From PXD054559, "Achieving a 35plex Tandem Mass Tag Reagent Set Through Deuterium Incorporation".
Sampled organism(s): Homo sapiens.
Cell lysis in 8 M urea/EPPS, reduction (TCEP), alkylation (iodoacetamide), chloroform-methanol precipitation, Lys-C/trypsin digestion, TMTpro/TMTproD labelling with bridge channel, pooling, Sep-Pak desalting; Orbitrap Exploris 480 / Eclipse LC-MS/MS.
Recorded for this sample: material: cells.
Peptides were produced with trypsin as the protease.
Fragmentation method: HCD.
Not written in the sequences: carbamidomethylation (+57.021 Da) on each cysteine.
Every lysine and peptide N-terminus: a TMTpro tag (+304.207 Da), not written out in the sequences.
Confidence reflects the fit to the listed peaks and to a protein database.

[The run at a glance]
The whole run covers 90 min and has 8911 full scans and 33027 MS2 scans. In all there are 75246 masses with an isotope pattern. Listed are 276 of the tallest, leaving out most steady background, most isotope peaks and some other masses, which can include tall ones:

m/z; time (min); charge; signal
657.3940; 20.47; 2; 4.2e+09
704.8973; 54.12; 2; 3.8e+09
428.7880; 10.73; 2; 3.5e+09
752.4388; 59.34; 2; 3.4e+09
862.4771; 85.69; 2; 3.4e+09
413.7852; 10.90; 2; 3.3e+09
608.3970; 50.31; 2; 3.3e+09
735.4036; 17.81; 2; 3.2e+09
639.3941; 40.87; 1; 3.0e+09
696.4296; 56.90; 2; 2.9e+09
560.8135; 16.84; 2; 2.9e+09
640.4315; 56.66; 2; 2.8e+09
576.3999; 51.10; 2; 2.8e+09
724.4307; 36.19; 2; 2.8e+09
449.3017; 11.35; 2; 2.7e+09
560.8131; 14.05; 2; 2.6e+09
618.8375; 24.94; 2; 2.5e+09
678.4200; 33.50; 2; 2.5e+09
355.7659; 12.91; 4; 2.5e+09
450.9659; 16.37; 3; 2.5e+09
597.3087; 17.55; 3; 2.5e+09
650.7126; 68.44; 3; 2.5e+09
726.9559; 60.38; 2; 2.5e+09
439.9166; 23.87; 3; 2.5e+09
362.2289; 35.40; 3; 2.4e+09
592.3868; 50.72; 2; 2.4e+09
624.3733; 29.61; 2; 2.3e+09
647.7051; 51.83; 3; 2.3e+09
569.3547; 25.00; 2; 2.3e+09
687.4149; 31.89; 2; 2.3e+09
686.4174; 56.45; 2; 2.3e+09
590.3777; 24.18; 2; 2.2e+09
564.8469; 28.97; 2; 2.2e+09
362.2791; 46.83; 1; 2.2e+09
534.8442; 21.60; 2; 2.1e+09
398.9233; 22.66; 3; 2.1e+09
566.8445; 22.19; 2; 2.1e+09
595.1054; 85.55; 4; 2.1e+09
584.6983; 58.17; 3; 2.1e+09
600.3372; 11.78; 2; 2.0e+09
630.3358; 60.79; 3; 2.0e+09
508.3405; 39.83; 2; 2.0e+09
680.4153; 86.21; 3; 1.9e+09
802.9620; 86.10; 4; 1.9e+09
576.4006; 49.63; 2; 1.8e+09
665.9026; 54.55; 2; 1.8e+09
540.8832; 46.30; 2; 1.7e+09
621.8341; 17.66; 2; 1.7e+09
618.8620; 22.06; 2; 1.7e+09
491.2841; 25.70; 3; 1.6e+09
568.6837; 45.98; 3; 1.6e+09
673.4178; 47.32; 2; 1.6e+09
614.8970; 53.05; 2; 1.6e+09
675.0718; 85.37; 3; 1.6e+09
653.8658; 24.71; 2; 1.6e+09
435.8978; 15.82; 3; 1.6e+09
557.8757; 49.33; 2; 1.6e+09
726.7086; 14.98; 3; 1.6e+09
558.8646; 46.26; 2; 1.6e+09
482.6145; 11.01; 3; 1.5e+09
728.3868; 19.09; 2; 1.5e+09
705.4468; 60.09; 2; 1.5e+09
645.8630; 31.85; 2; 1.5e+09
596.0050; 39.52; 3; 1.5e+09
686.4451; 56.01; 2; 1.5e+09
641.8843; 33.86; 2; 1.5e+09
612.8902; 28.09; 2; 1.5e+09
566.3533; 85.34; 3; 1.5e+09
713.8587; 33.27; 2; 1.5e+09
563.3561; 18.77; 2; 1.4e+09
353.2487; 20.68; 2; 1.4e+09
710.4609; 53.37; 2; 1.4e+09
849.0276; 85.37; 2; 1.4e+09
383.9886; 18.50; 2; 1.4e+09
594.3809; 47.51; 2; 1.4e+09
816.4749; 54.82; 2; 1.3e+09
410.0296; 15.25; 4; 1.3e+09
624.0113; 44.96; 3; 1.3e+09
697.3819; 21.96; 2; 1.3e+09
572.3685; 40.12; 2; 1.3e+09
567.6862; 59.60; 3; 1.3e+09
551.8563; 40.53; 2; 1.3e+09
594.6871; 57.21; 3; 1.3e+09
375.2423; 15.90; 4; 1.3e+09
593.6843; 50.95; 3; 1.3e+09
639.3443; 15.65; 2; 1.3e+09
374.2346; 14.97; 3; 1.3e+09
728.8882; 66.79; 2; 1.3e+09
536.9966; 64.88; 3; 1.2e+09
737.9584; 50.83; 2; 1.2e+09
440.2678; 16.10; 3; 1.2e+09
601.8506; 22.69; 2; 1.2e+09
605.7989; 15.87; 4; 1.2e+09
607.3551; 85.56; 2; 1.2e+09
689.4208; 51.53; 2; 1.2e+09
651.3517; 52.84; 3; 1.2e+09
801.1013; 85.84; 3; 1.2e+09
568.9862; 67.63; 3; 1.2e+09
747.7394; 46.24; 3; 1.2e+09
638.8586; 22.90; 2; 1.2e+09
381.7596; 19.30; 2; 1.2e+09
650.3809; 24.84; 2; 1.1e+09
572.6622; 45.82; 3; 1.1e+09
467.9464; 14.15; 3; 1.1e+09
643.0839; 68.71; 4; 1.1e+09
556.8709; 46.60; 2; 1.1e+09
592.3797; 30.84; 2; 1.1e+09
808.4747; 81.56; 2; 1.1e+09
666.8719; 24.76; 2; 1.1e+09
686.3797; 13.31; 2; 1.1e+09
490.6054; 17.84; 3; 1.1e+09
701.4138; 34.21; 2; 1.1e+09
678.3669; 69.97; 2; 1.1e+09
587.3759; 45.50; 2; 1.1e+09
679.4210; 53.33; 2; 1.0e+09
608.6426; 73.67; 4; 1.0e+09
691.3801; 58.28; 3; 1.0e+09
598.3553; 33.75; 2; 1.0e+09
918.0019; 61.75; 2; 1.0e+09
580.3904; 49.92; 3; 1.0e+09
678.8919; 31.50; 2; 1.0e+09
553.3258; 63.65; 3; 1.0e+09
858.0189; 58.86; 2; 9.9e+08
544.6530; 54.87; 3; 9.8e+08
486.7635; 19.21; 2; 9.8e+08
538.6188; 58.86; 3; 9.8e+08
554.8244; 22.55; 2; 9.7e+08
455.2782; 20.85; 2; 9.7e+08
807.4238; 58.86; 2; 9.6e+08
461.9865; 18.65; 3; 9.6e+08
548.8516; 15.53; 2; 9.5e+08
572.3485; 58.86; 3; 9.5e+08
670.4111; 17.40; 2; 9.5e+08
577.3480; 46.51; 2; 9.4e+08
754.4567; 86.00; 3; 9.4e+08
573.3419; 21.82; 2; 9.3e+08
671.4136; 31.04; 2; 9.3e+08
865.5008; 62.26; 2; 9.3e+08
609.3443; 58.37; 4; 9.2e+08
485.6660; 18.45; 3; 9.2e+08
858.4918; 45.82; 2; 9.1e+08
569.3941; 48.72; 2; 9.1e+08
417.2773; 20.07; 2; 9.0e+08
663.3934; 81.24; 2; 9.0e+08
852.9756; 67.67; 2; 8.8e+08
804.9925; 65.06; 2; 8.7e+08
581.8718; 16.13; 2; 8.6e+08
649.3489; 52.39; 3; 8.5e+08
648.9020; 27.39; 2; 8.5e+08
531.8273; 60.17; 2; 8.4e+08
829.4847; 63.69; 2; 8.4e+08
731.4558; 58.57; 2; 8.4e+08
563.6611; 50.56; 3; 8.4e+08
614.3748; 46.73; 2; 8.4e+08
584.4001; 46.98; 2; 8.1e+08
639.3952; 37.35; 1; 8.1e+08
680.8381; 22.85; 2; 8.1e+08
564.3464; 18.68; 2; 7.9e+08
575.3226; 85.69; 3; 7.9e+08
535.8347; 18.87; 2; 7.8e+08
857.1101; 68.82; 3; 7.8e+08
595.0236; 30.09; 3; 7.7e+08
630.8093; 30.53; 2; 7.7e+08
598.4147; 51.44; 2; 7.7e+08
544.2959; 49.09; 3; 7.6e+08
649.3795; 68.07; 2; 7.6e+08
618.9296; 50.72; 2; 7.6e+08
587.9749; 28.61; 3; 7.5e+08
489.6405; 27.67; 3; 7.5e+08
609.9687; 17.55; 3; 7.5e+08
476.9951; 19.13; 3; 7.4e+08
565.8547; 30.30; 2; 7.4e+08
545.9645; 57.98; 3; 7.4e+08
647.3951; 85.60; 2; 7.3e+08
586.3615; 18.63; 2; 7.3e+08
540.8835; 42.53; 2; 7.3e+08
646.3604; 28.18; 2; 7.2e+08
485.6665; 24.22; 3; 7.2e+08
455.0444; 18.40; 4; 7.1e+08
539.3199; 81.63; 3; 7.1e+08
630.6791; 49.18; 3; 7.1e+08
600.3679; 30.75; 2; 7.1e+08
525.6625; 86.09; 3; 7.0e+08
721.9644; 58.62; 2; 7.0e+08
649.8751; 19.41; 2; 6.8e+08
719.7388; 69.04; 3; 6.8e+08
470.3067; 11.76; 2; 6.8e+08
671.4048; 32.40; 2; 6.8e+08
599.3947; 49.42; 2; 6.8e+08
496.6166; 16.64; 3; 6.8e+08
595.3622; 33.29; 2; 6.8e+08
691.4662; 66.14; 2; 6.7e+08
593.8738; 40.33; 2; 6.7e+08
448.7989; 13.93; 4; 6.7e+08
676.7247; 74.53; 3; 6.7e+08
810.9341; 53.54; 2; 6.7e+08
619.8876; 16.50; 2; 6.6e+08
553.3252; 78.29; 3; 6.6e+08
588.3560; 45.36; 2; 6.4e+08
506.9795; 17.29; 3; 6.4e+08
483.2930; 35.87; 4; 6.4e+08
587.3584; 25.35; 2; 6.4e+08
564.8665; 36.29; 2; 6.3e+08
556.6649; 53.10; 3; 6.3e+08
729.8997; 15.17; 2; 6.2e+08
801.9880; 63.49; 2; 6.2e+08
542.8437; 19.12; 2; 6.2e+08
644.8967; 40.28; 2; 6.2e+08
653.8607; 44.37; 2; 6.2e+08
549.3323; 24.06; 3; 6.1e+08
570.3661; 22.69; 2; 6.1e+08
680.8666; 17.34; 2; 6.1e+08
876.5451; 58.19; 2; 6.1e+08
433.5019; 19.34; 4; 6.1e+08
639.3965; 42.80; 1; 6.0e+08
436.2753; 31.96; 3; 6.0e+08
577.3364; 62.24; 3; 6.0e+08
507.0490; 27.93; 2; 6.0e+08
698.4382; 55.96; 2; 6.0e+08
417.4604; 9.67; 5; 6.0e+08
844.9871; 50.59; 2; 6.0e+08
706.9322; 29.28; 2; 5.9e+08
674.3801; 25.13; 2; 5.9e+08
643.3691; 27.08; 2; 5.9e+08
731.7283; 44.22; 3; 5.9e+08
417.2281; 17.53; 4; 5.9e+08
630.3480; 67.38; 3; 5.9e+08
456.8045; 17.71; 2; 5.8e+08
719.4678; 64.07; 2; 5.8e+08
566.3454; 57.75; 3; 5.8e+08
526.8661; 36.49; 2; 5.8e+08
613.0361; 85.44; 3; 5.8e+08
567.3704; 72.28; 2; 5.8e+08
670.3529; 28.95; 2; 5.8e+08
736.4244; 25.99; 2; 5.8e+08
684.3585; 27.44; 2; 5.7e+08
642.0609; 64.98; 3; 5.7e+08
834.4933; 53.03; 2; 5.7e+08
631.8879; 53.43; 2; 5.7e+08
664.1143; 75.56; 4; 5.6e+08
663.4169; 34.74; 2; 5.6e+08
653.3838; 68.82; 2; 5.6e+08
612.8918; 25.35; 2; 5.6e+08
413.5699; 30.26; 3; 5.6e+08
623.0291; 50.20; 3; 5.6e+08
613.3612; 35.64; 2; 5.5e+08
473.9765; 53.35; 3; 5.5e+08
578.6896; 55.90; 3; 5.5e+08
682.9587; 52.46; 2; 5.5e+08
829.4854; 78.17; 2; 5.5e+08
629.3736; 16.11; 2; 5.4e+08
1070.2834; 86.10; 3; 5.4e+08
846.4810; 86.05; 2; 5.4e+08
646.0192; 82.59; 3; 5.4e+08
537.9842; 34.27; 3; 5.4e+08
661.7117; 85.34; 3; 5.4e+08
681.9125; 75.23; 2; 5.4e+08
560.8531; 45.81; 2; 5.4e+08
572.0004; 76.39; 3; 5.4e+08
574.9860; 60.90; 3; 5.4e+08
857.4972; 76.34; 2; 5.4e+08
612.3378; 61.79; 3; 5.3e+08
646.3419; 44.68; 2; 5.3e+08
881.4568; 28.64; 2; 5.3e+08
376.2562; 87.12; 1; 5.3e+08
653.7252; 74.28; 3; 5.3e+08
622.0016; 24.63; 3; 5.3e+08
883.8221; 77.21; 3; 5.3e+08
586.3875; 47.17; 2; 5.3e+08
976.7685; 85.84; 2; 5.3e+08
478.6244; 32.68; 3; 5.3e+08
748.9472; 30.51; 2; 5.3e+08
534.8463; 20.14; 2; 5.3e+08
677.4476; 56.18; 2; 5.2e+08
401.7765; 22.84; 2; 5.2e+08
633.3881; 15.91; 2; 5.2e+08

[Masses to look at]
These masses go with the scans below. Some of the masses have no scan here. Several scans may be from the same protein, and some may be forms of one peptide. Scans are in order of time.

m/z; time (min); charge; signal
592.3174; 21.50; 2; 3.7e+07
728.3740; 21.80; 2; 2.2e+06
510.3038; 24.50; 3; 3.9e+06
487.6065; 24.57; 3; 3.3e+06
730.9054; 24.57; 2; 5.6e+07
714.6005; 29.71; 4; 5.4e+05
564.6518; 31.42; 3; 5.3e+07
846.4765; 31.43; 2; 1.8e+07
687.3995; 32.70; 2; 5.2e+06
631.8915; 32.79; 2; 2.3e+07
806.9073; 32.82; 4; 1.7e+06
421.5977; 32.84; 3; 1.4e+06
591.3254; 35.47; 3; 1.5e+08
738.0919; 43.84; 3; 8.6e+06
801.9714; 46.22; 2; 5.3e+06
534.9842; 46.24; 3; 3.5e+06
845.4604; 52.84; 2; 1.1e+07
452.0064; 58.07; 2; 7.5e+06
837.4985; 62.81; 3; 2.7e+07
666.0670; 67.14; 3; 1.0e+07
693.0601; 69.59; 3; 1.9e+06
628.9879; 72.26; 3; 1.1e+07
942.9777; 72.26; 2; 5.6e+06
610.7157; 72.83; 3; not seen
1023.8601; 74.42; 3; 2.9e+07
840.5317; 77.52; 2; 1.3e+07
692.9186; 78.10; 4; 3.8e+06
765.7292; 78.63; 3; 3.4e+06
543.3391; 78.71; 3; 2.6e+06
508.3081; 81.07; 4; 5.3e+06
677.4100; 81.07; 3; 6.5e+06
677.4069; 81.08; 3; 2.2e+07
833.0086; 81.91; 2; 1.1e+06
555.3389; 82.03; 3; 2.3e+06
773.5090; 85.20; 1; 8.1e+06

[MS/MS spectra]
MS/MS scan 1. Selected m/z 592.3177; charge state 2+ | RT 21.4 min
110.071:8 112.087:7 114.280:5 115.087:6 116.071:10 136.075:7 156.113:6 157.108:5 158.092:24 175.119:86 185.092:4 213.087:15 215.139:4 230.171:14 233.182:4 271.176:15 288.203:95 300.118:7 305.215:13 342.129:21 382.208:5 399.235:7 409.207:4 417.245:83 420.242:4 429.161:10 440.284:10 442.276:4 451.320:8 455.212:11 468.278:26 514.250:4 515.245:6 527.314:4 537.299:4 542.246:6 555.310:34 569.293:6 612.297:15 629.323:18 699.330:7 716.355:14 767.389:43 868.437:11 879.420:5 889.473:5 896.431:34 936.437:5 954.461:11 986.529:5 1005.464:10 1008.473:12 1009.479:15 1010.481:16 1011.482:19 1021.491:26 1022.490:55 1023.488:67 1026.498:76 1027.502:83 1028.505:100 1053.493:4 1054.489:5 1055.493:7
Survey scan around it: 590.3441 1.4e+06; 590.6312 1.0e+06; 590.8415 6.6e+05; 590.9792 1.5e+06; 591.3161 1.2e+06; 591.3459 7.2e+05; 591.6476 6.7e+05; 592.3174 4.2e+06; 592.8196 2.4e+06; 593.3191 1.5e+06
Top hit: YSPDELR (very high, 99%)
Assigned peaks:
112.09 imm(R-NH3)
136.08 imm(Y)
157.11 y1-H2O
158.09 y1-NH3
175.12 y1
185.09 internal SP
213.09 internal PD
271.18 y2-NH3
288.20 y2
300.12 internal SPD
305.22 tag ion
342.13 internal PDE
399.24 y3-H2O
417.25 y3
429.16 internal SPDE
440.28 a1
455.21 internal PDEL
468.28 b1
515.25 y4-NH3
527.31 a2
537.30 b2-H2O
555.31 b2
612.30 y5-NH3
629.32 y5
699.33 y6-NH3
716.36 y6
767.39 b4
868.44 a5
896.43 b5

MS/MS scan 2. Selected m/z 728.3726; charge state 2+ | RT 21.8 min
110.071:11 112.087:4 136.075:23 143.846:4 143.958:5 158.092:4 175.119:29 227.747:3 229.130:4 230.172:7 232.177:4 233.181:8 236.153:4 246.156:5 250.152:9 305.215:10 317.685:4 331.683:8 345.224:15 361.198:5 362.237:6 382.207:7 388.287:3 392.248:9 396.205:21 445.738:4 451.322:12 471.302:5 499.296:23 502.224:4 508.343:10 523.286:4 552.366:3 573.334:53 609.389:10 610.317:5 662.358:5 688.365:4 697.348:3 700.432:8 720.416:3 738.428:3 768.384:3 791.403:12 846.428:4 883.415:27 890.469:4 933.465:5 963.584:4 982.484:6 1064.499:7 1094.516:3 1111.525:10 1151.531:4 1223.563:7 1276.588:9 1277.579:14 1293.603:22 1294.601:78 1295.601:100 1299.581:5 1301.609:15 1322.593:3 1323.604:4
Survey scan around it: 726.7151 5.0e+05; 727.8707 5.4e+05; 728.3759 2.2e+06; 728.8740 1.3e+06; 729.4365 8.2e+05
Top hit: SMSSADVEVAR (very high, 99%)
Assigned peaks:
112.09 imm(R-NH3)
158.09 y1-NH3
175.12 y1
229.13 y2-NH3
246.16 y2
305.22 tag ion
345.22 y3
392.25 b1
523.29 b2
573.33 y5
610.32 b3
688.37 y6
697.35 b4
768.38 b5
846.43 y8
883.42 b6
933.47 y9
982.48 b7
1064.50 y10
1111.53 b8

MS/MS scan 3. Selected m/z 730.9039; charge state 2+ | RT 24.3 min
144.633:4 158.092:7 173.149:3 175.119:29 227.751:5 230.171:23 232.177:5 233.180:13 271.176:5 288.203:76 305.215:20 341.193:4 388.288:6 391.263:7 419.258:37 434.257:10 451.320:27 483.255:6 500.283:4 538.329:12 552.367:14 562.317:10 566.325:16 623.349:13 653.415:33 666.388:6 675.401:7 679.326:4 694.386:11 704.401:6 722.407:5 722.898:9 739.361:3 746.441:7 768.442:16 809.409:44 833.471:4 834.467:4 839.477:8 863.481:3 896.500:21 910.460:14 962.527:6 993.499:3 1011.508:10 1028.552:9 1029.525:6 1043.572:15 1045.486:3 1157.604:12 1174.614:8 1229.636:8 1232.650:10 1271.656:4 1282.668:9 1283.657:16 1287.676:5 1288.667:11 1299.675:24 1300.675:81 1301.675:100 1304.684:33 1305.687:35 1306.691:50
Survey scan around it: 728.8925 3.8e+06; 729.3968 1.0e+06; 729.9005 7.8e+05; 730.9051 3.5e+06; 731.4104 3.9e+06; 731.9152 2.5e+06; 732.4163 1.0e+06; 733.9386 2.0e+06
Top hit: EQLASQPDLR (very high, 99%)
Assigned peaks:
158.09 y1-NH3
175.12 y1
271.18 y2-NH3
288.20 y2
305.22 tag ion
434.26 b1
483.26 y4-NH3
500.28 y4
562.32 b2
675.40 b3
746.44 b4
833.47 b5
834.47 b5 isotope

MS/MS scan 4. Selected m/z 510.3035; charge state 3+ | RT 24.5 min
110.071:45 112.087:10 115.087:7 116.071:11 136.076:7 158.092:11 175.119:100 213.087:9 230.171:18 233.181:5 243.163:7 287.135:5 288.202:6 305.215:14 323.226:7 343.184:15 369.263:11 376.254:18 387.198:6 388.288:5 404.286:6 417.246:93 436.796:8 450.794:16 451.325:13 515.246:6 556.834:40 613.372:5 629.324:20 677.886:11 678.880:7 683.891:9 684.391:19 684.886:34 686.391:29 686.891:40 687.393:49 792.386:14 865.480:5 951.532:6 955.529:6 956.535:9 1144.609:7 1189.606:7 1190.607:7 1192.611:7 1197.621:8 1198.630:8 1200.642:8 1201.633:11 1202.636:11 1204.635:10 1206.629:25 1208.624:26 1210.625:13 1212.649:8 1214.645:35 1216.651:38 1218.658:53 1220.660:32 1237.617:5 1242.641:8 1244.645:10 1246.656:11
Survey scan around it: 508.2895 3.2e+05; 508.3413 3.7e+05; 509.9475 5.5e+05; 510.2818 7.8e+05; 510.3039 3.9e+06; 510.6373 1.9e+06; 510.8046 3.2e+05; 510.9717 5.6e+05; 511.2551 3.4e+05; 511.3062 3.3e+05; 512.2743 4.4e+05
Top hit: KYPDLER (high, 95%)
Assigned peaks:
112.09 imm(R-NH3)
136.08 imm(Y)
158.09 y1-NH3
175.12 y1
287.14 y2-NH3
305.22 tag ion
369.26 b1++
417.25 y3
450.79 b2++
515.25 y4-NH3
556.83 b4++
613.37 b5++
629.32 y5
792.39 y6

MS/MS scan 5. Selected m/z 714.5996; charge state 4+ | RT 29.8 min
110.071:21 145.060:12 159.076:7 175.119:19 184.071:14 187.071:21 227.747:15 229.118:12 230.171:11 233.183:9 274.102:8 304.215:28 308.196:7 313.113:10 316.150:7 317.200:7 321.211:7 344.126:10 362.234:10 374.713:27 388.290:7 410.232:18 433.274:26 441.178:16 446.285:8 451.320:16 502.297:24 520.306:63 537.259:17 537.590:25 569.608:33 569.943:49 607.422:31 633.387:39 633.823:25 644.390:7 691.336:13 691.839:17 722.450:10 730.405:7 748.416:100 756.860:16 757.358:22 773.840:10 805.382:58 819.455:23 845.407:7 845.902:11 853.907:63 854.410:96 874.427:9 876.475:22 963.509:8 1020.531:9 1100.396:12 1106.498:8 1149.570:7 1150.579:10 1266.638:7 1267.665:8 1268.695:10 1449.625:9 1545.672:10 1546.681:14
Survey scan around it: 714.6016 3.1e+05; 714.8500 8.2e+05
Top hit: GASLDAGSGEPPMDYHEDDKR (very high, 99%)
Assigned peaks:
110.07 imm(H)
145.06 internal GS
159.08 internal AS
175.12 y1
187.07 internal DA
229.12 internal LD
274.10 internal SGE
304.22 y2++
316.15 internal SLD
344.13 internal PMD
362.23 b1
410.23 y4-H2O++
433.27 b2
441.18 internal PPMD
502.30 b3-H2O
520.31 b3
537.26 y10+++
537.59 y10+++ isotope
569.61 y11+++
569.94 y11+++ isotope
607.42 y2
633.39 b4
633.82 y7++
691.34 y8++
691.84 y8++ isotope
722.45 y3
730.41 b5-H2O
748.42 b5
756.86 y9++
757.36 y9++ isotope
805.38 y10++
819.46 b6
845.41 y11-NH3++
845.90 y11-NH3++ isotope
853.91 y11++
854.41 y11++ isotope
876.48 b7
963.51 b8
1020.53 b9
1149.57 b10
1266.64 y7

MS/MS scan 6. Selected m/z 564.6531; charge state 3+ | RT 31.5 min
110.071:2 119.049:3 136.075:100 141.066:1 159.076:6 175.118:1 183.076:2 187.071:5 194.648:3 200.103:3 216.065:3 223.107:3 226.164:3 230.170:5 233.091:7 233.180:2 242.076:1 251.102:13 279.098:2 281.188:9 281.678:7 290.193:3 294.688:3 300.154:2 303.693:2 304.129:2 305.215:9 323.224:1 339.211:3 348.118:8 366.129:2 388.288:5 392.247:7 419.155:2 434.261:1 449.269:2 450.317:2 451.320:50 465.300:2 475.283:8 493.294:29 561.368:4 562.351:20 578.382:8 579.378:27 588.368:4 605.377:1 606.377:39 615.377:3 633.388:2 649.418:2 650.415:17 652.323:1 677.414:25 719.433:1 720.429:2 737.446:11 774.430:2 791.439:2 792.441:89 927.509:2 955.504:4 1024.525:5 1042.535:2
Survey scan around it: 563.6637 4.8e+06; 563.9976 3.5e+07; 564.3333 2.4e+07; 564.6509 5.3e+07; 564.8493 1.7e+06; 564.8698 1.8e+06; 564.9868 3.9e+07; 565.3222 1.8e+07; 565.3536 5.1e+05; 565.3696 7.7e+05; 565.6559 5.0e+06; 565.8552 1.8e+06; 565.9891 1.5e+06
Top hit: STLADYSAQK (very high, 99%)
Assigned peaks:
136.08 imm(Y)
141.07 internal SA-H2O
159.08 internal SA
187.07 internal AD
200.10 internal AQ
223.11 internal YS-CO
226.16 y1++
233.09 internal YS-H2O
251.10 internal YS
279.10 internal DY
281.68 y2-NH3++
290.19 y2++
300.15 internal LAD
305.22 tag ion
348.12 internal DYS-H2O
366.13 internal DYS
392.25 b1
451.32 y1
465.30 a2
475.28 b2-H2O
493.29 b2
561.37 y2-H2O
562.35 y2-NH3
578.38 a3
579.38 y2
588.37 b3-H2O
606.38 b3
633.39 y3-NH3
649.42 a4
650.42 y3
677.41 b4
719.43 y4-H2O
737.45 y4
774.43 b5-H2O
792.44 b5
927.51 a6
955.50 b6
1024.53 b7-H2O
1042.54 b7

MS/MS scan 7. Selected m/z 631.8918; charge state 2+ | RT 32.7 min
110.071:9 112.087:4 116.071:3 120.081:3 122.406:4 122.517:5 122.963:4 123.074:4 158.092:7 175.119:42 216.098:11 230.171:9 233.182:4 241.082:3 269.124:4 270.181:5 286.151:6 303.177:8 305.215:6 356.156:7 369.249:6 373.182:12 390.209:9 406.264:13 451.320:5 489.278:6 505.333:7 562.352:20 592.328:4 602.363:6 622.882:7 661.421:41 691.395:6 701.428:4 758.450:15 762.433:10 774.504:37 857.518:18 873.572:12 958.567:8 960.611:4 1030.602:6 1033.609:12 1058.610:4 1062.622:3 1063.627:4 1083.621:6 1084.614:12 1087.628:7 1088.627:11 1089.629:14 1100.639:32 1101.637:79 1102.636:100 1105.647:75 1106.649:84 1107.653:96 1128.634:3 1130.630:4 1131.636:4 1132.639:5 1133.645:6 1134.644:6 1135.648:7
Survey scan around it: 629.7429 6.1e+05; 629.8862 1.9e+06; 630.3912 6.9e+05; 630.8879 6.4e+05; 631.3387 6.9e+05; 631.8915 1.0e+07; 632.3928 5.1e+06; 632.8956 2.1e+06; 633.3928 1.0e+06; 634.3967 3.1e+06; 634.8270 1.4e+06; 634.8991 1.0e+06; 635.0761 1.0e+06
Top hit: TVGVLVSQR (very high, 99%)
Assigned peaks:
112.09 imm(R-NH3)
158.09 y1-NH3
175.12 y1
270.18 internal GVL
286.15 y2-NH3
303.18 y2
305.22 tag ion
369.25 internal VGVL
373.18 y3-NH3
390.21 y3
406.26 b1
489.28 y4
505.33 b2
562.35 b3
602.36 y5
622.88 precursor-H2O++
661.42 b4
701.43 y6
758.45 y7
774.50 b5
857.52 y8
873.57 b6
960.61 b7

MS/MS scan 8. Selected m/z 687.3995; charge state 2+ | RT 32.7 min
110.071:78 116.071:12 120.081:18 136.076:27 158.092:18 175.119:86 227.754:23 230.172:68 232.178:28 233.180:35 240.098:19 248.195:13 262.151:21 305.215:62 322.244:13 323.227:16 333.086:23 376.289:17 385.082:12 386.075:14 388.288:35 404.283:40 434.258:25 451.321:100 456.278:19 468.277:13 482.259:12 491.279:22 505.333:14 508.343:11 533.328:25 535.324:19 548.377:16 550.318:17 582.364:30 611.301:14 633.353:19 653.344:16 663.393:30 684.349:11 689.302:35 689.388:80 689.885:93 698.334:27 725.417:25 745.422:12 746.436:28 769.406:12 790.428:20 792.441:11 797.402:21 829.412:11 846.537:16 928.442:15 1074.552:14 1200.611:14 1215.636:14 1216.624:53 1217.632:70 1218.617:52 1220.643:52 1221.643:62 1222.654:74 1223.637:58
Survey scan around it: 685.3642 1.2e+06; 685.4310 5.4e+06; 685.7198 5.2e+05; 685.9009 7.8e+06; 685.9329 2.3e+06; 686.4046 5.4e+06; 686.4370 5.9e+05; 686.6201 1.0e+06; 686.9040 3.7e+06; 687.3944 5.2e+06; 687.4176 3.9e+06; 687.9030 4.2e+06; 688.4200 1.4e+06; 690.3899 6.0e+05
Top hit: LSASEMK (high, 90%)
Assigned peaks:
305.22 tag ion
451.32 y1
505.33 b2
548.38 a3
582.36 y2
663.39 b4
792.44 b5

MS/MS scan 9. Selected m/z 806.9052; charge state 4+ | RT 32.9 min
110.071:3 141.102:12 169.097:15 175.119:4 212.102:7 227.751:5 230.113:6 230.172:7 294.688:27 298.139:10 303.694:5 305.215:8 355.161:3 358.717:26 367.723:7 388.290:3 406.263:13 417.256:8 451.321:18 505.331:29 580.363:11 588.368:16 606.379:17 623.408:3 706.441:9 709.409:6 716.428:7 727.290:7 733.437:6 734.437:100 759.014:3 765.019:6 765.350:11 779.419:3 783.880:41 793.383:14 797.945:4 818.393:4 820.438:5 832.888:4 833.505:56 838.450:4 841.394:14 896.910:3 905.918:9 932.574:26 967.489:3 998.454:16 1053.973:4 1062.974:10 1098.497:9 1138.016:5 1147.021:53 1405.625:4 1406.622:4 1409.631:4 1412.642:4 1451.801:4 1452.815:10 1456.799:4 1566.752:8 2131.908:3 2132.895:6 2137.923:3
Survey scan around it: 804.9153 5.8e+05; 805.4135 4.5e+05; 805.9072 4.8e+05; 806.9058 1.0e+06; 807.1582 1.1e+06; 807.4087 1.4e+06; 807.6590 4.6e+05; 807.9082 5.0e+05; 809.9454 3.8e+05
Top hit: TVTQVVPAEGQEN[Deamidated]GQREEEEEEK (very high, 99%)
Assigned peaks:
141.10 internal PA-CO
169.10 internal PA
212.10 internal TQ-H2O
230.11 internal TQ
298.14 internal PAE
305.22 tag ion
355.16 internal PAEG
406.26 b1
451.32 y1
505.33 b2
580.36 y2
588.37 b3-H2O
606.38 b3
706.44 a4
709.41 y3
716.43 b4-H2O
734.44 b4
765.02 y17+++
765.35 y17+++ isotope
783.88 y10++
820.44 y4-H2O
832.89 y11-NH3++
833.51 b5
838.45 y4
841.39 y11++
896.91 y12-H2O++
905.92 y12++
932.57 b6
967.49 y5
998.45 y14++
1053.97 y15-H2O++
1062.97 y15++
1098.50 y16++
1138.02 y17-H2O++
1147.02 y17++
1566.75 y10

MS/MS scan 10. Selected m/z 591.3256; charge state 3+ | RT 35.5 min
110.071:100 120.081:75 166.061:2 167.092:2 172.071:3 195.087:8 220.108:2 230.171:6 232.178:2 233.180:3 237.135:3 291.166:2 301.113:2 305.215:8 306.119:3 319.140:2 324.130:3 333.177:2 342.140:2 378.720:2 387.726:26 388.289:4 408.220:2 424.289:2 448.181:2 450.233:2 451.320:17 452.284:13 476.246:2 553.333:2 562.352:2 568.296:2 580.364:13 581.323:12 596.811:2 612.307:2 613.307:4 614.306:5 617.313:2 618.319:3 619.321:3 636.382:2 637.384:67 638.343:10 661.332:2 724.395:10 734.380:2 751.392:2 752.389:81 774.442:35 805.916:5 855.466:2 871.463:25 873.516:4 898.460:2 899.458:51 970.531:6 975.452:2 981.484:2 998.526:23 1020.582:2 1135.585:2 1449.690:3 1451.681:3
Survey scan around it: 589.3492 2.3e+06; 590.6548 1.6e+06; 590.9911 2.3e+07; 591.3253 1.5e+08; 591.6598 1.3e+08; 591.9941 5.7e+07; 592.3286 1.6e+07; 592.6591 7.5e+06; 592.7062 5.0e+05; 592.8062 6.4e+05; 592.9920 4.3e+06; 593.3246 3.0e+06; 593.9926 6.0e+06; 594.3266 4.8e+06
Top hit: FEGNFVHGEK (very high, 99%)
Assigned peaks:
110.07 imm(H)
120.08 imm(F)
167.09 internal HG-CO
172.07 internal GN
195.09 internal HG
237.14 internal VH
301.11 internal EGN
305.22 tag ion
306.12 internal HGE-H2O
319.14 internal GNF
324.13 internal HGE
378.72 y4-H2O++
387.73 y4++
424.29 a1
448.18 internal EGNF
451.32 y1
452.28 b1
553.33 a2
562.35 y2-H2O
568.30 b7++
580.36 y2
581.32 b2
596.81 b8++
637.38 y3
638.34 b3
661.33 b9++
724.40 a4
734.38 b4-H2O
752.39 b4
774.44 y4
871.46 a5
873.52 y5
899.46 b5
970.53 a6
998.53 b6
1020.58 y6
1135.59 b7

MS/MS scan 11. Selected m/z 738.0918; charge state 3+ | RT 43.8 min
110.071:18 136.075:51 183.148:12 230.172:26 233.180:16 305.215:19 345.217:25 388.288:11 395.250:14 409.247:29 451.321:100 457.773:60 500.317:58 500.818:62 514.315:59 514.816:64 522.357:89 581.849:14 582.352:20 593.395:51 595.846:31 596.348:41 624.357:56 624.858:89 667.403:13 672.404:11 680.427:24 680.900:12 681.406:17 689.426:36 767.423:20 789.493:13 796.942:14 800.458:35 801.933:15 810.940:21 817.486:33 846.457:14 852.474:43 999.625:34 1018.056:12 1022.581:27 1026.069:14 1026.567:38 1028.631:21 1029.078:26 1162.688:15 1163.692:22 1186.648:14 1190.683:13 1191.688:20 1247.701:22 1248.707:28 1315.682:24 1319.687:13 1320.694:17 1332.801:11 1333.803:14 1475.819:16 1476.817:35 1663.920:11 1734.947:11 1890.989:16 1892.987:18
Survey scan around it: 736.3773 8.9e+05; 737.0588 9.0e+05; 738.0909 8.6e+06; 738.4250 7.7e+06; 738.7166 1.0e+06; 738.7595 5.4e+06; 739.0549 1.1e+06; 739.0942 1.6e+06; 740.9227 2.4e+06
Top hit: RVEQPLYGLDGSAAK (very high, 99%)
Assigned peaks:
136.08 imm(Y)
305.22 tag ion
345.22 b3++
409.25 b4++
451.32 y1
457.77 b5++
514.32 b6++
514.82 b6++ isotope
522.36 y2
593.40 y3
595.85 b7++
596.35 b7++ isotope
624.36 b8++
672.40 b3-NH3
680.43 y4
680.90 b9++
681.41 b9++ isotope
689.43 b3
789.49 a4
800.46 b4-NH3
801.93 b12-NH3++
817.49 b4
852.47 y6
1022.58 y8
1162.69 a7
1190.68 b7
1247.70 b8
1248.71 b8 isotope
1475.82 b10

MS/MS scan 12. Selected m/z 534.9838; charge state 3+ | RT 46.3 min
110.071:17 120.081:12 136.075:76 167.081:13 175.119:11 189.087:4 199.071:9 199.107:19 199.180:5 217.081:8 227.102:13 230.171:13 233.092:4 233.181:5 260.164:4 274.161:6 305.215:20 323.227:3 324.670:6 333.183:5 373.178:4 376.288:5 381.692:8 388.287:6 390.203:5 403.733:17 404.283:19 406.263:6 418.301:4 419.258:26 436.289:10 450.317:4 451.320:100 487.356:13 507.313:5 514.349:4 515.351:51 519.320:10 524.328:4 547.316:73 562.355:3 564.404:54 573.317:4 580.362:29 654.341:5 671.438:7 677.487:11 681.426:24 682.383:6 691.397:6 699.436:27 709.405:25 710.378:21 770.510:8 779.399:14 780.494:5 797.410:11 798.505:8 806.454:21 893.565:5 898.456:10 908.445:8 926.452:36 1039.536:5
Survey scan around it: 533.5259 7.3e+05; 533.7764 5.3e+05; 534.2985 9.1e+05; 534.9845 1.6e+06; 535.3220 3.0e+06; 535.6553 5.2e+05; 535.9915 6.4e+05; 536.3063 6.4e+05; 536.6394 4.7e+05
Top hit: NQYSELLK (very high, 99%)
Assigned peaks:
136.08 imm(Y)
189.09 internal SE-CO
199.07 internal SE-H2O
217.08 internal SE
305.22 tag ion
419.26 b1
451.32 y1
519.32 a2
547.32 b2
564.40 y2
677.49 y3
682.38 a3
710.38 b3
779.40 b4-H2O
797.41 b4
893.57 y5
898.46 a5
908.45 b5-H2O
926.45 b5
1039.54 b6

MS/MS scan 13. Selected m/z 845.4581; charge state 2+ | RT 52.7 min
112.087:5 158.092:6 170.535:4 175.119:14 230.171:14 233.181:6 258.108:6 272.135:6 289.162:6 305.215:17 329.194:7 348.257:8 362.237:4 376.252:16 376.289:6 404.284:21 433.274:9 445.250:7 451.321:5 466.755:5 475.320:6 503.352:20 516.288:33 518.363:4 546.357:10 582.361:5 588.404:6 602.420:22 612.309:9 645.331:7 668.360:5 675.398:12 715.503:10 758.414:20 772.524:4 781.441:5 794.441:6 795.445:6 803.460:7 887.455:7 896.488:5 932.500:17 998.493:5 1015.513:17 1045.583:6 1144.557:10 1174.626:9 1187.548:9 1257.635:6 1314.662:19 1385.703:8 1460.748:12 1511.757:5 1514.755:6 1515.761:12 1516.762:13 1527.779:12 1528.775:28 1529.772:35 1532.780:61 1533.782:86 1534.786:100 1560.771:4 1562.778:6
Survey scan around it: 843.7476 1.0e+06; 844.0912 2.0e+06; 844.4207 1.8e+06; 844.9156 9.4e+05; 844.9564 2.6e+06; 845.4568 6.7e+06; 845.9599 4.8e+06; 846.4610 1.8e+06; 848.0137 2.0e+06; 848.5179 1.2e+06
Top hit: AGLEQELEAGVGGR (very high, 99%)
Assigned peaks:
112.09 imm(R-NH3)
158.09 y1-NH3
175.12 y1
258.11 internal EAG
272.14 y3-NH3
289.16 y3
305.22 tag ion
348.26 a1
376.25 b1
433.27 b2
445.25 y5
516.29 y6
518.36 a3
546.36 b3
645.33 y7
675.40 b4
758.41 y8
803.46 b5
887.46 y9
932.50 b6
998.49 y10-NH3
1015.51 y10
1045.58 b7
1144.56 y11
1174.63 b8
1257.64 y12
1314.66 y13

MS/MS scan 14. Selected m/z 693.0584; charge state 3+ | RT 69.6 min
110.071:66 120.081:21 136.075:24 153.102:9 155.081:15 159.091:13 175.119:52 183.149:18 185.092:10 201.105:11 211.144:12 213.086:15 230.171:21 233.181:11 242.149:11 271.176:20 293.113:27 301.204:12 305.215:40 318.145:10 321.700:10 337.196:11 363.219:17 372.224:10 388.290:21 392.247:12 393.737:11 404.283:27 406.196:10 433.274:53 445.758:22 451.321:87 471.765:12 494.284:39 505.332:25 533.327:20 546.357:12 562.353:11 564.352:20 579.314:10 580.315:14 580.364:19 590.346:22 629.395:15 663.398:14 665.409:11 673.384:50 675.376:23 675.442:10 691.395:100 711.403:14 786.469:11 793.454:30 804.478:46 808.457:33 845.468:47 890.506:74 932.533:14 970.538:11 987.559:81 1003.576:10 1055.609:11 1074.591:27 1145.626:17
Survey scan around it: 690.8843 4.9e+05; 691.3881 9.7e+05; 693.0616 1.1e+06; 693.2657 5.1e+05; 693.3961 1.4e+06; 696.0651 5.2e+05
Top hit: VEGTLQASPPGYLTALR (very high, 99%)
Assigned peaks:
136.08 imm(Y)
155.08 internal PG
175.12 y1
185.09 internal SP
242.15 internal LQ
271.18 y2-NH3
305.22 tag ion
318.15 internal PGY
404.28 b1
445.76 y8++
494.28 y9++
505.33 a2
533.33 b2
562.35 a3
590.35 b3
663.40 a4
673.38 b4-H2O
691.40 b4
786.47 b5-H2O
793.45 y7
804.48 b5
890.51 y8
932.53 b6
970.54 y9-NH3
987.56 y9
1003.58 b7
1074.59 y10
1145.63 y11

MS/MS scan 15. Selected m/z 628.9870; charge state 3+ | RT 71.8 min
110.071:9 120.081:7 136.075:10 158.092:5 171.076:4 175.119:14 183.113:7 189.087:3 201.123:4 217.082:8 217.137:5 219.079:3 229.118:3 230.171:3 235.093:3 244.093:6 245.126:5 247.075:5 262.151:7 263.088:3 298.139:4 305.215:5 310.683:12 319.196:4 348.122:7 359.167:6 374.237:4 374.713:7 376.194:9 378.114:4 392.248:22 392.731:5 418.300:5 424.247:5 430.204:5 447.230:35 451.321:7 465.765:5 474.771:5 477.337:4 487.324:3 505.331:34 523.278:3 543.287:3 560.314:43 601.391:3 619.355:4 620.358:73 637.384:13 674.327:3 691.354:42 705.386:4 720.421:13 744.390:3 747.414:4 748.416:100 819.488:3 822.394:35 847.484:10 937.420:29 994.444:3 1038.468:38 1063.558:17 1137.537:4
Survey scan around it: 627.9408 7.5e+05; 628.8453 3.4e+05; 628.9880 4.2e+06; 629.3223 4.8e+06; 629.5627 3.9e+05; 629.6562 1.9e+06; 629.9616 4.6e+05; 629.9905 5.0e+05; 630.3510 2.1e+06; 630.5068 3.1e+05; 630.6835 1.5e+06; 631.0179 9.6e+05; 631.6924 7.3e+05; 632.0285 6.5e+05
Top hit: SLDQVTDMMIANSR (very high, 99%)
Assigned peaks:
158.09 y1-NH3
175.12 y1
183.11 internal VT-H2O
189.09 internal TD-CO
201.12 internal VT
217.08 internal TD
219.08 internal DM-CO
229.12 internal LD
235.09 internal MM-CO
244.09 internal DQ
245.13 y2-NH3
247.08 internal DM
262.15 y2
263.09 internal MM
305.22 tag ion
348.12 internal TDM
359.17 y3-NH3
376.19 y3
378.11 internal DMM
392.25 b1
430.20 y4-NH3
447.23 y4
477.34 a2
487.32 b2-H2O
505.33 b2
543.29 y5-NH3
560.31 y5
620.36 b3
674.33 y6-NH3
691.35 y6
720.42 a4
748.42 b4
819.49 a5
822.39 y7
847.48 b5
937.42 y8
1038.47 y9
1063.56 b7
1137.54 y10

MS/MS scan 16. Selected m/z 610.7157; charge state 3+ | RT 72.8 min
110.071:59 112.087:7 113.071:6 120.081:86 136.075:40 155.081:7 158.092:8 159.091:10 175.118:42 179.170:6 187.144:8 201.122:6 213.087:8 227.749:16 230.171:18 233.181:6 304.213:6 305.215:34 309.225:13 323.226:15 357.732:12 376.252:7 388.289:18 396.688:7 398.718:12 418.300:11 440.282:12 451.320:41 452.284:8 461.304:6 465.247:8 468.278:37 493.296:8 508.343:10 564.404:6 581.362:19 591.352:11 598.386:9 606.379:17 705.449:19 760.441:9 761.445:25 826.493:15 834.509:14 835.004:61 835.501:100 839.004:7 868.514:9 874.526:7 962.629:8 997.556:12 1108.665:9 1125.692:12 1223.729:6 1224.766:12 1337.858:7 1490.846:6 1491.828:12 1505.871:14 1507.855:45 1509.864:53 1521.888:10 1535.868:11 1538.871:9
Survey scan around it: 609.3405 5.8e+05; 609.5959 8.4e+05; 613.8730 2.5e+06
Top hit: STIVYEILKR (very high, 99%)
Assigned peaks:
112.09 imm(R-NH3)
136.08 imm(Y)
158.09 y1-NH3
175.12 y1
304.21 y2++
305.22 tag ion
493.30 b2
606.38 b3
705.45 b4
868.51 b5
962.63 y5
997.56 b6
1108.67 y6-NH3
1125.69 y6
1223.73 b8
1224.77 y7
1337.86 y8

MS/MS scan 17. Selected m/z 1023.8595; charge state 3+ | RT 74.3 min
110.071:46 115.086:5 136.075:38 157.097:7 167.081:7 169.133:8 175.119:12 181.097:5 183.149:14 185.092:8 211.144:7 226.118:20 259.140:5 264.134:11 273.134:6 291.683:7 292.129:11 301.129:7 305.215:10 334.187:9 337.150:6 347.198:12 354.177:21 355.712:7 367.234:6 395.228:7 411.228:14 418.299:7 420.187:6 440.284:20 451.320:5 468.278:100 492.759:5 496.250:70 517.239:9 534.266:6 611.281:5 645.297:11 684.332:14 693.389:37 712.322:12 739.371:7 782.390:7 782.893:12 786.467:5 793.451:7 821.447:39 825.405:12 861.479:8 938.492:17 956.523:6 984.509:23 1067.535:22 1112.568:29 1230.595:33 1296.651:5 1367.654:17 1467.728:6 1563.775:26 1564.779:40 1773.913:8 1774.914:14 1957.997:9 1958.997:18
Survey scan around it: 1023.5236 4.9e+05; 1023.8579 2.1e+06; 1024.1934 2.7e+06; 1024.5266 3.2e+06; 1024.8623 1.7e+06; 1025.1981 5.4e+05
Top hit: YPQQYQPSPLPVHYELLTDGYTR (very high, 99%)
Assigned peaks:
110.07 imm(H)
136.08 imm(Y)
157.10 internal PS-CO
167.08 internal PS-H2O
175.12 y1
183.15 internal PL-CO
185.09 internal PS
211.14 internal PL
226.12 internal PQ
259.14 y2-NH3
264.13 internal QY-CO
273.13 internal HY-CO
292.13 internal QY
301.13 internal HY
305.22 tag ion
334.19 internal PVH
354.18 internal PQQ
395.23 internal PSPL
420.19 internal QQY
440.28 a1
468.28 b1
496.25 y4
517.24 internal PQQY
534.27 y9++
611.28 y5
645.30 internal PQQYQ
684.33 y11++
693.39 b3
712.32 y6
739.37 internal PVHYEL
782.39 y13++
782.89 y13++ isotope
793.45 a4
821.45 b4
825.41 y7
938.49 y8
984.51 b5
1067.54 y9
1112.57 b6
1230.60 y10
1296.65 b8
1367.65 y11
1563.78 y13
1564.78 y13 isotope
1773.91 y15
1774.91 y15 isotope
1958.00 y17
1959.00 y17 isotope

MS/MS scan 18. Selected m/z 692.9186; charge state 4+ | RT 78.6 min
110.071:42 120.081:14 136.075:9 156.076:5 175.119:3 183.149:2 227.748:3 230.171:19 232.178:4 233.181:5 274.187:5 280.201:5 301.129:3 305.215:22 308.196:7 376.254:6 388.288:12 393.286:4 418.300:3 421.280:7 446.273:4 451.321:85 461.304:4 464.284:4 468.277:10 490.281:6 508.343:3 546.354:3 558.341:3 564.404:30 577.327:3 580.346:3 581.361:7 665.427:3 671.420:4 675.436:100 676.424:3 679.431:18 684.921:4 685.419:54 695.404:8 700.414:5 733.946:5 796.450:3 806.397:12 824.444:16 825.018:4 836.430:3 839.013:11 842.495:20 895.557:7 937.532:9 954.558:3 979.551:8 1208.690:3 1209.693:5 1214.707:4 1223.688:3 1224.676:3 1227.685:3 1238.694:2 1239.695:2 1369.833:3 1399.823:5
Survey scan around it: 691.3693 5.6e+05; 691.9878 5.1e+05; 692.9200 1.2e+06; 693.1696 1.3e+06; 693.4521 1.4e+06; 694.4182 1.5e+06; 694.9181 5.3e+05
Top hit: YLNEIKPPIIHYDLK (very high, 99%)
Assigned peaks:
110.07 imm(H)
136.08 imm(Y)
301.13 internal HY
305.22 tag ion
308.20 internal PPI
421.28 internal PPII
451.32 y1
468.28 b1
490.28 y5++
558.34 internal PPIIH
564.40 y2
581.36 b2
675.44 internal EIK
679.43 y3
685.42 b6++
695.40 b3
700.41 y9++
733.95 b7++
796.45 a4
824.44 b4
839.01 b9++
842.50 y4
895.56 b10++
937.53 b5
979.55 y5
1369.83 b6
1399.82 y9

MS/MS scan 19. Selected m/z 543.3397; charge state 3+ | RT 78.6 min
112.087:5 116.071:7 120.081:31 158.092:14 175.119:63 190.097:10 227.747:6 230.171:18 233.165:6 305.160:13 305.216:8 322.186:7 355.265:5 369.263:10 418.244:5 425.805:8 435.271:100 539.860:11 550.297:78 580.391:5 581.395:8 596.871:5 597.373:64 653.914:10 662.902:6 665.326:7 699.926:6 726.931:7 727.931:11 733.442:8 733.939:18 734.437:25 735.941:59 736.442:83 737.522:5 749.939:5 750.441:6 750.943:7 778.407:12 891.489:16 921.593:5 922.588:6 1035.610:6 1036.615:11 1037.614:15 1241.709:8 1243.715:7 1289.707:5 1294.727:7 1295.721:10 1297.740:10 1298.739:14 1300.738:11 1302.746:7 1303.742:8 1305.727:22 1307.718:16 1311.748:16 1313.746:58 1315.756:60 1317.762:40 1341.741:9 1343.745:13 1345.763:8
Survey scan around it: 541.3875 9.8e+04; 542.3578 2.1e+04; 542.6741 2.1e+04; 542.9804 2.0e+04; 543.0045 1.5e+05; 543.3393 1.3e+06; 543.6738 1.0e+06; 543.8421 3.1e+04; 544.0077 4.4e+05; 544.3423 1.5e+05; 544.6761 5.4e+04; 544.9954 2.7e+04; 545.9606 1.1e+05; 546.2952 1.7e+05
Top hit: KLLDDLFR (very high, 99%)
Assigned peaks:
112.09 imm(R-NH3)
120.08 imm(F)
158.09 y1-NH3
175.12 y1
305.16 y2-NH3
305.22 tag ion
322.19 y2
369.26 b1++
418.24 y3-NH3
425.81 b2++
435.27 y3
539.86 b4++
550.30 y4
597.37 b5++
653.91 b6++
665.33 y5
737.52 b1
778.41 y6
891.49 y7

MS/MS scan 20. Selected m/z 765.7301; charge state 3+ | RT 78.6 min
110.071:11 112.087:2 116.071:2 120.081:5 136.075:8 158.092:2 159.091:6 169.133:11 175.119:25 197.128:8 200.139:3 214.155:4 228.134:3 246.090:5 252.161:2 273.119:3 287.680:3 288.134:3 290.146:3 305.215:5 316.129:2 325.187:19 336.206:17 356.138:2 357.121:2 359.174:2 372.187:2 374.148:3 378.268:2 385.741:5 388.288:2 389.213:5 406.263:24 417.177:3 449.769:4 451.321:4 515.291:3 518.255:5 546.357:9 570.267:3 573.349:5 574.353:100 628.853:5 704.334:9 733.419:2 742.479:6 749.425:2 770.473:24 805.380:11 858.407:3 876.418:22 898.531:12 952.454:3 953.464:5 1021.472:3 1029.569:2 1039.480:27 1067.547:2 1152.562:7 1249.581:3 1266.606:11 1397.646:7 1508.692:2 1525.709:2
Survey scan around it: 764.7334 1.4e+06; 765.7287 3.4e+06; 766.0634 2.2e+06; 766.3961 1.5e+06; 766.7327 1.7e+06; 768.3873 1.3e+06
Top hit: TPAPVQMNLYATWEVDR (very high, 99%)
Assigned peaks:
112.09 imm(R-NH3)
136.08 imm(Y)
158.09 y1-NH3
159.09 imm(W)
169.13 internal PV-CO
175.12 y1
197.13 internal PV
200.14 internal VQ-CO
228.13 internal VQ
246.09 internal MN
273.12 y2-NH3
288.13 internal TW
290.15 y2
305.22 tag ion
316.13 internal WE
325.19 internal PVQ
359.17 internal VQM
372.19 y3-NH3
374.15 internal QMN
378.27 a1
389.21 y3
406.26 b1
417.18 internal TWE
518.26 y4
546.36 a3
570.27 internal PVQMN
574.35 b3
704.33 y5
742.48 a5
770.47 b5
805.38 y6
858.41 y7-H2O
876.42 y7
898.53 b6
1021.47 y8-H2O
1029.57 b7
1039.48 y8
1152.56 y9
1249.58 y10-NH3
1266.61 y10
1397.65 y11
1508.69 y12-NH3
1525.71 y12

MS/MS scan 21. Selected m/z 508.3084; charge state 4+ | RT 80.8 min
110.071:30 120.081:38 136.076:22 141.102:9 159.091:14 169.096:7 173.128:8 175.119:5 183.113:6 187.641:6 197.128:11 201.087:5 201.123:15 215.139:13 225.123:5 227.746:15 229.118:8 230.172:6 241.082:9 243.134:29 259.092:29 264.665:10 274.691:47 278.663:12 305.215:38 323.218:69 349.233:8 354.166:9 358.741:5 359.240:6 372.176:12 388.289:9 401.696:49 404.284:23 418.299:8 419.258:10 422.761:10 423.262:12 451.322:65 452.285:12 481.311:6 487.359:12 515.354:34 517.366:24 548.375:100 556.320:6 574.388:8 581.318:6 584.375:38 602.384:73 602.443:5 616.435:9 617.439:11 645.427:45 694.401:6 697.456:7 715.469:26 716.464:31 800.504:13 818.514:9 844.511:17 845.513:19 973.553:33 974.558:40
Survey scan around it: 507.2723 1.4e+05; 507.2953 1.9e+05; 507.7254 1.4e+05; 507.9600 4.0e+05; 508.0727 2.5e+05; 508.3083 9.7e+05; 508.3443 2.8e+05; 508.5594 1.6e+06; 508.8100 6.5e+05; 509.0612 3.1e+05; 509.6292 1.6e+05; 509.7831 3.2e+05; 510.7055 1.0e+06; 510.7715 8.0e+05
Top hit: PLSIEEIEVAPPK (very high, 98%)
Assigned peaks:
141.10 internal AP-CO
169.10 internal AP
173.13 internal LS-CO
183.11 internal LS-H2O
201.12 internal LS
215.14 internal IE-CO
225.12 internal IE-H2O
229.12 internal EV
241.08 internal EE-H2O
243.13 internal IE
259.09 internal EE
274.69 y2++
305.22 tag ion
323.22 y3++
354.17 internal IEE-H2O
372.18 internal IEE
451.32 y1
487.36 a2
515.35 b2
548.38 y2
574.39 a3
584.38 b3-H2O
602.38 b3
645.43 y3
697.46 b4-H2O
715.47 b4
716.46 y4
844.51 b5
973.55 b6
974.56 b6 isotope

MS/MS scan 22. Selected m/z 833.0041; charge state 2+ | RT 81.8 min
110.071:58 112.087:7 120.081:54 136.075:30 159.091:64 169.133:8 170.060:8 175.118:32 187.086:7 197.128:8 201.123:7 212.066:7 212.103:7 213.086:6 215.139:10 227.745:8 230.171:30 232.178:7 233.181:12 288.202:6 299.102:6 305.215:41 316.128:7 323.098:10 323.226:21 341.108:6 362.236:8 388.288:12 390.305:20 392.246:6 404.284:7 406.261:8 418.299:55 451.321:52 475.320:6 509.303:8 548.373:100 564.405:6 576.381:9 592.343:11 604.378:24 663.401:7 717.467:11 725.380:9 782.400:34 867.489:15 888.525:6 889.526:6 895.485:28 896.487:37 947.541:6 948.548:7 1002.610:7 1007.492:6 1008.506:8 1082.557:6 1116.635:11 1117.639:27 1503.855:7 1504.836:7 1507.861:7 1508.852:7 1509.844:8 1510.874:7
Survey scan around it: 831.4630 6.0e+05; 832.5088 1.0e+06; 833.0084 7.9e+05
Top hit: LWIGNLDPK selected as M+1 (very high, 98%)
Assigned peaks:
159.09 imm(W)
305.22 tag ion
390.31 a1
418.30 b1
451.32 y1
548.37 y2
576.38 a2
604.38 b2
663.40 y3
717.47 b3
888.53 b5
889.53 b5 isotope
947.54 y6
948.55 y6 isotope
1116.64 b7
1117.64 b7 isotope

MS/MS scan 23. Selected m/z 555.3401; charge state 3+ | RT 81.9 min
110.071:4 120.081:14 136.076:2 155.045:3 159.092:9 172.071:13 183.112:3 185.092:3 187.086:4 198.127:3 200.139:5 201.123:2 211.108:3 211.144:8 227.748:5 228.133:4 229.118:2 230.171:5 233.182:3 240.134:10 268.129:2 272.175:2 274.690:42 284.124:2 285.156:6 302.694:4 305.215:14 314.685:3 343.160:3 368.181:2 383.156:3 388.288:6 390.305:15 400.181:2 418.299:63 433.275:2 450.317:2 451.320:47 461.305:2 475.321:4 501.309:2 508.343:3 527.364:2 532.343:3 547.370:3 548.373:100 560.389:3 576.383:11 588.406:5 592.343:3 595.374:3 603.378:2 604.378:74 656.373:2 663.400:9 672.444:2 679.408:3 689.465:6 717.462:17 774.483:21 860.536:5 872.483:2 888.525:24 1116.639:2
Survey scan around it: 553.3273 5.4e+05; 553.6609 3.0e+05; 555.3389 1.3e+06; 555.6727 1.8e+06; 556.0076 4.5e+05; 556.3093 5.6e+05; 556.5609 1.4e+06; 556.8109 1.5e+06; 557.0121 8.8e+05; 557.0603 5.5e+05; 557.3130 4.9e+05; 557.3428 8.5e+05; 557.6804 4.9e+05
Top hit: LWIGNLDPK (very high, 99%)
Assigned peaks:
159.09 imm(W)
172.07 internal GN
200.14 internal NL-CO
201.12 internal LD-CO
228.13 internal NL
229.12 internal LD
274.69 y2++
285.16 internal IGN
305.22 tag ion
343.16 internal NLD
390.31 a1
400.18 internal GNLD
418.30 b1
451.32 y1
548.37 y2
576.38 a2
604.38 b2
663.40 y3
689.47 a3
717.46 b3
774.48 b4
860.54 a5
888.53 b5
1116.64 b7

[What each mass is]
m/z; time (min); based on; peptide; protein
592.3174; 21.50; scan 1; YSPDELR; PHF10
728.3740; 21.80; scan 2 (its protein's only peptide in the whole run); SMSSADVEVAR; BAIAP2 (rests on one peptide)
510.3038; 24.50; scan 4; KYPDLER; PHF10
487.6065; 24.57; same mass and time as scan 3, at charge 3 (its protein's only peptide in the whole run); EQLASQPDLR; RNF6 (rests on one peptide)
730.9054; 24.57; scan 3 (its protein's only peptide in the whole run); EQLASQPDLR; RNF6 (rests on one peptide)
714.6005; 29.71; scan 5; GASLDAGSGEPPMDYHEDDKR; ANO1
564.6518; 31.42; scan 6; STLADYSAQK; ACIN1
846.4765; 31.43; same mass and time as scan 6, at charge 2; STLADYSAQK; ACIN1
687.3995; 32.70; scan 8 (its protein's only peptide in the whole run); LSASEMK; CIB1 (rests on one peptide)
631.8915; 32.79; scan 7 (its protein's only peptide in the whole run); TVGVLVSQR; HAUS5 (rests on one peptide)
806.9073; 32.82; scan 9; TVTQVVPAEGQEN[Deamidated]GQREEEEEEK; ACIN1
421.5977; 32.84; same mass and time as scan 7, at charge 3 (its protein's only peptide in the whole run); TVGVLVSQR; HAUS5 (rests on one peptide)
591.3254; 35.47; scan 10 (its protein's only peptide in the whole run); FEGNFVHGEK; SETD7 (rests on one peptide)
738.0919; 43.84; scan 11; RVEQPLYGLDGSAAK; TLK2
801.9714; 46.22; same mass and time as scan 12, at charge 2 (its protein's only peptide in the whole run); NQYSELLK; EVI5L (rests on one peptide)
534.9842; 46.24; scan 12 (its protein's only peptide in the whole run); NQYSELLK; EVI5L (rests on one peptide)
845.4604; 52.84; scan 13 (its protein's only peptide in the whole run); AGLEQELEAGVGGR; PRMT6 (rests on one peptide)
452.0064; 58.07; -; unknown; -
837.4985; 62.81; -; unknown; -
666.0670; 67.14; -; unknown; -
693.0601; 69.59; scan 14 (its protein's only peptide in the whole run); VEGTLQASPPGYLTALR; ENTPD6 (rests on one peptide)
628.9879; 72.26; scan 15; SLDQVTDMMIANSR; PARD6B
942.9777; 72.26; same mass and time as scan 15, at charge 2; SLDQVTDMMIANSR; PARD6B
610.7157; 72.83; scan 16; STIVYEILKR; ANO1
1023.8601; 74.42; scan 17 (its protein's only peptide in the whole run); YPQQYQPSPLPVHYELLTDGYTR; RBM15B (rests on one peptide)
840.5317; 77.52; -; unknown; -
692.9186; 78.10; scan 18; YLNEIKPPIIHYDLK; TLK2 (or a close relative)
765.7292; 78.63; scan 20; TPAPVQMNLYATWEVDR; PACS1
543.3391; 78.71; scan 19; KLLDDLFR; ACIN1
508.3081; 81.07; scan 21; PLSIEEIEVAPPK; ADH5
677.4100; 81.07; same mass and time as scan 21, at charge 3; PLSIEEIEVAPPK; ADH5
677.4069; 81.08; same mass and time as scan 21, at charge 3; PLSIEEIEVAPPK; ADH5
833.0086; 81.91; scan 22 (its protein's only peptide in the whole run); LWIGNLDPK selected as M+1; RBM18 (rests on one peptide)
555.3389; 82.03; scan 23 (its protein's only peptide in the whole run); LWIGNLDPK; RBM18 (rests on one peptide)
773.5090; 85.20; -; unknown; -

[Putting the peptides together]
- Scans 1 and 4: 2 peptides of PHD finger protein 10 (PHF10, Q8WUB8). These scans cover residues 106-112 and 269-275 of its 498 residues.
- Scans 5 and 16: 2 peptides of Anoctamin-1 (ANO1, Q5XXA6). These scans cover residues 105-125 and 247-256 of its 986 residues.
- Scans 6, 9 and 19: 3 peptides of Apoptotic chromatin condensation inducer in the nucleus (ACIN1, Q9UKV3). These scans cover residues 507-516, 920-942 and 1209-1216 of its 1341 residues.
- Scans 11 and 18: 2 peptides of Serine/threonine-protein kinase tousled-like 2 (TLK2, Q86UE8). These scans cover residues 123-137 and 580-594 of its 772 residues. 1 of the peptides could also come from a close relative.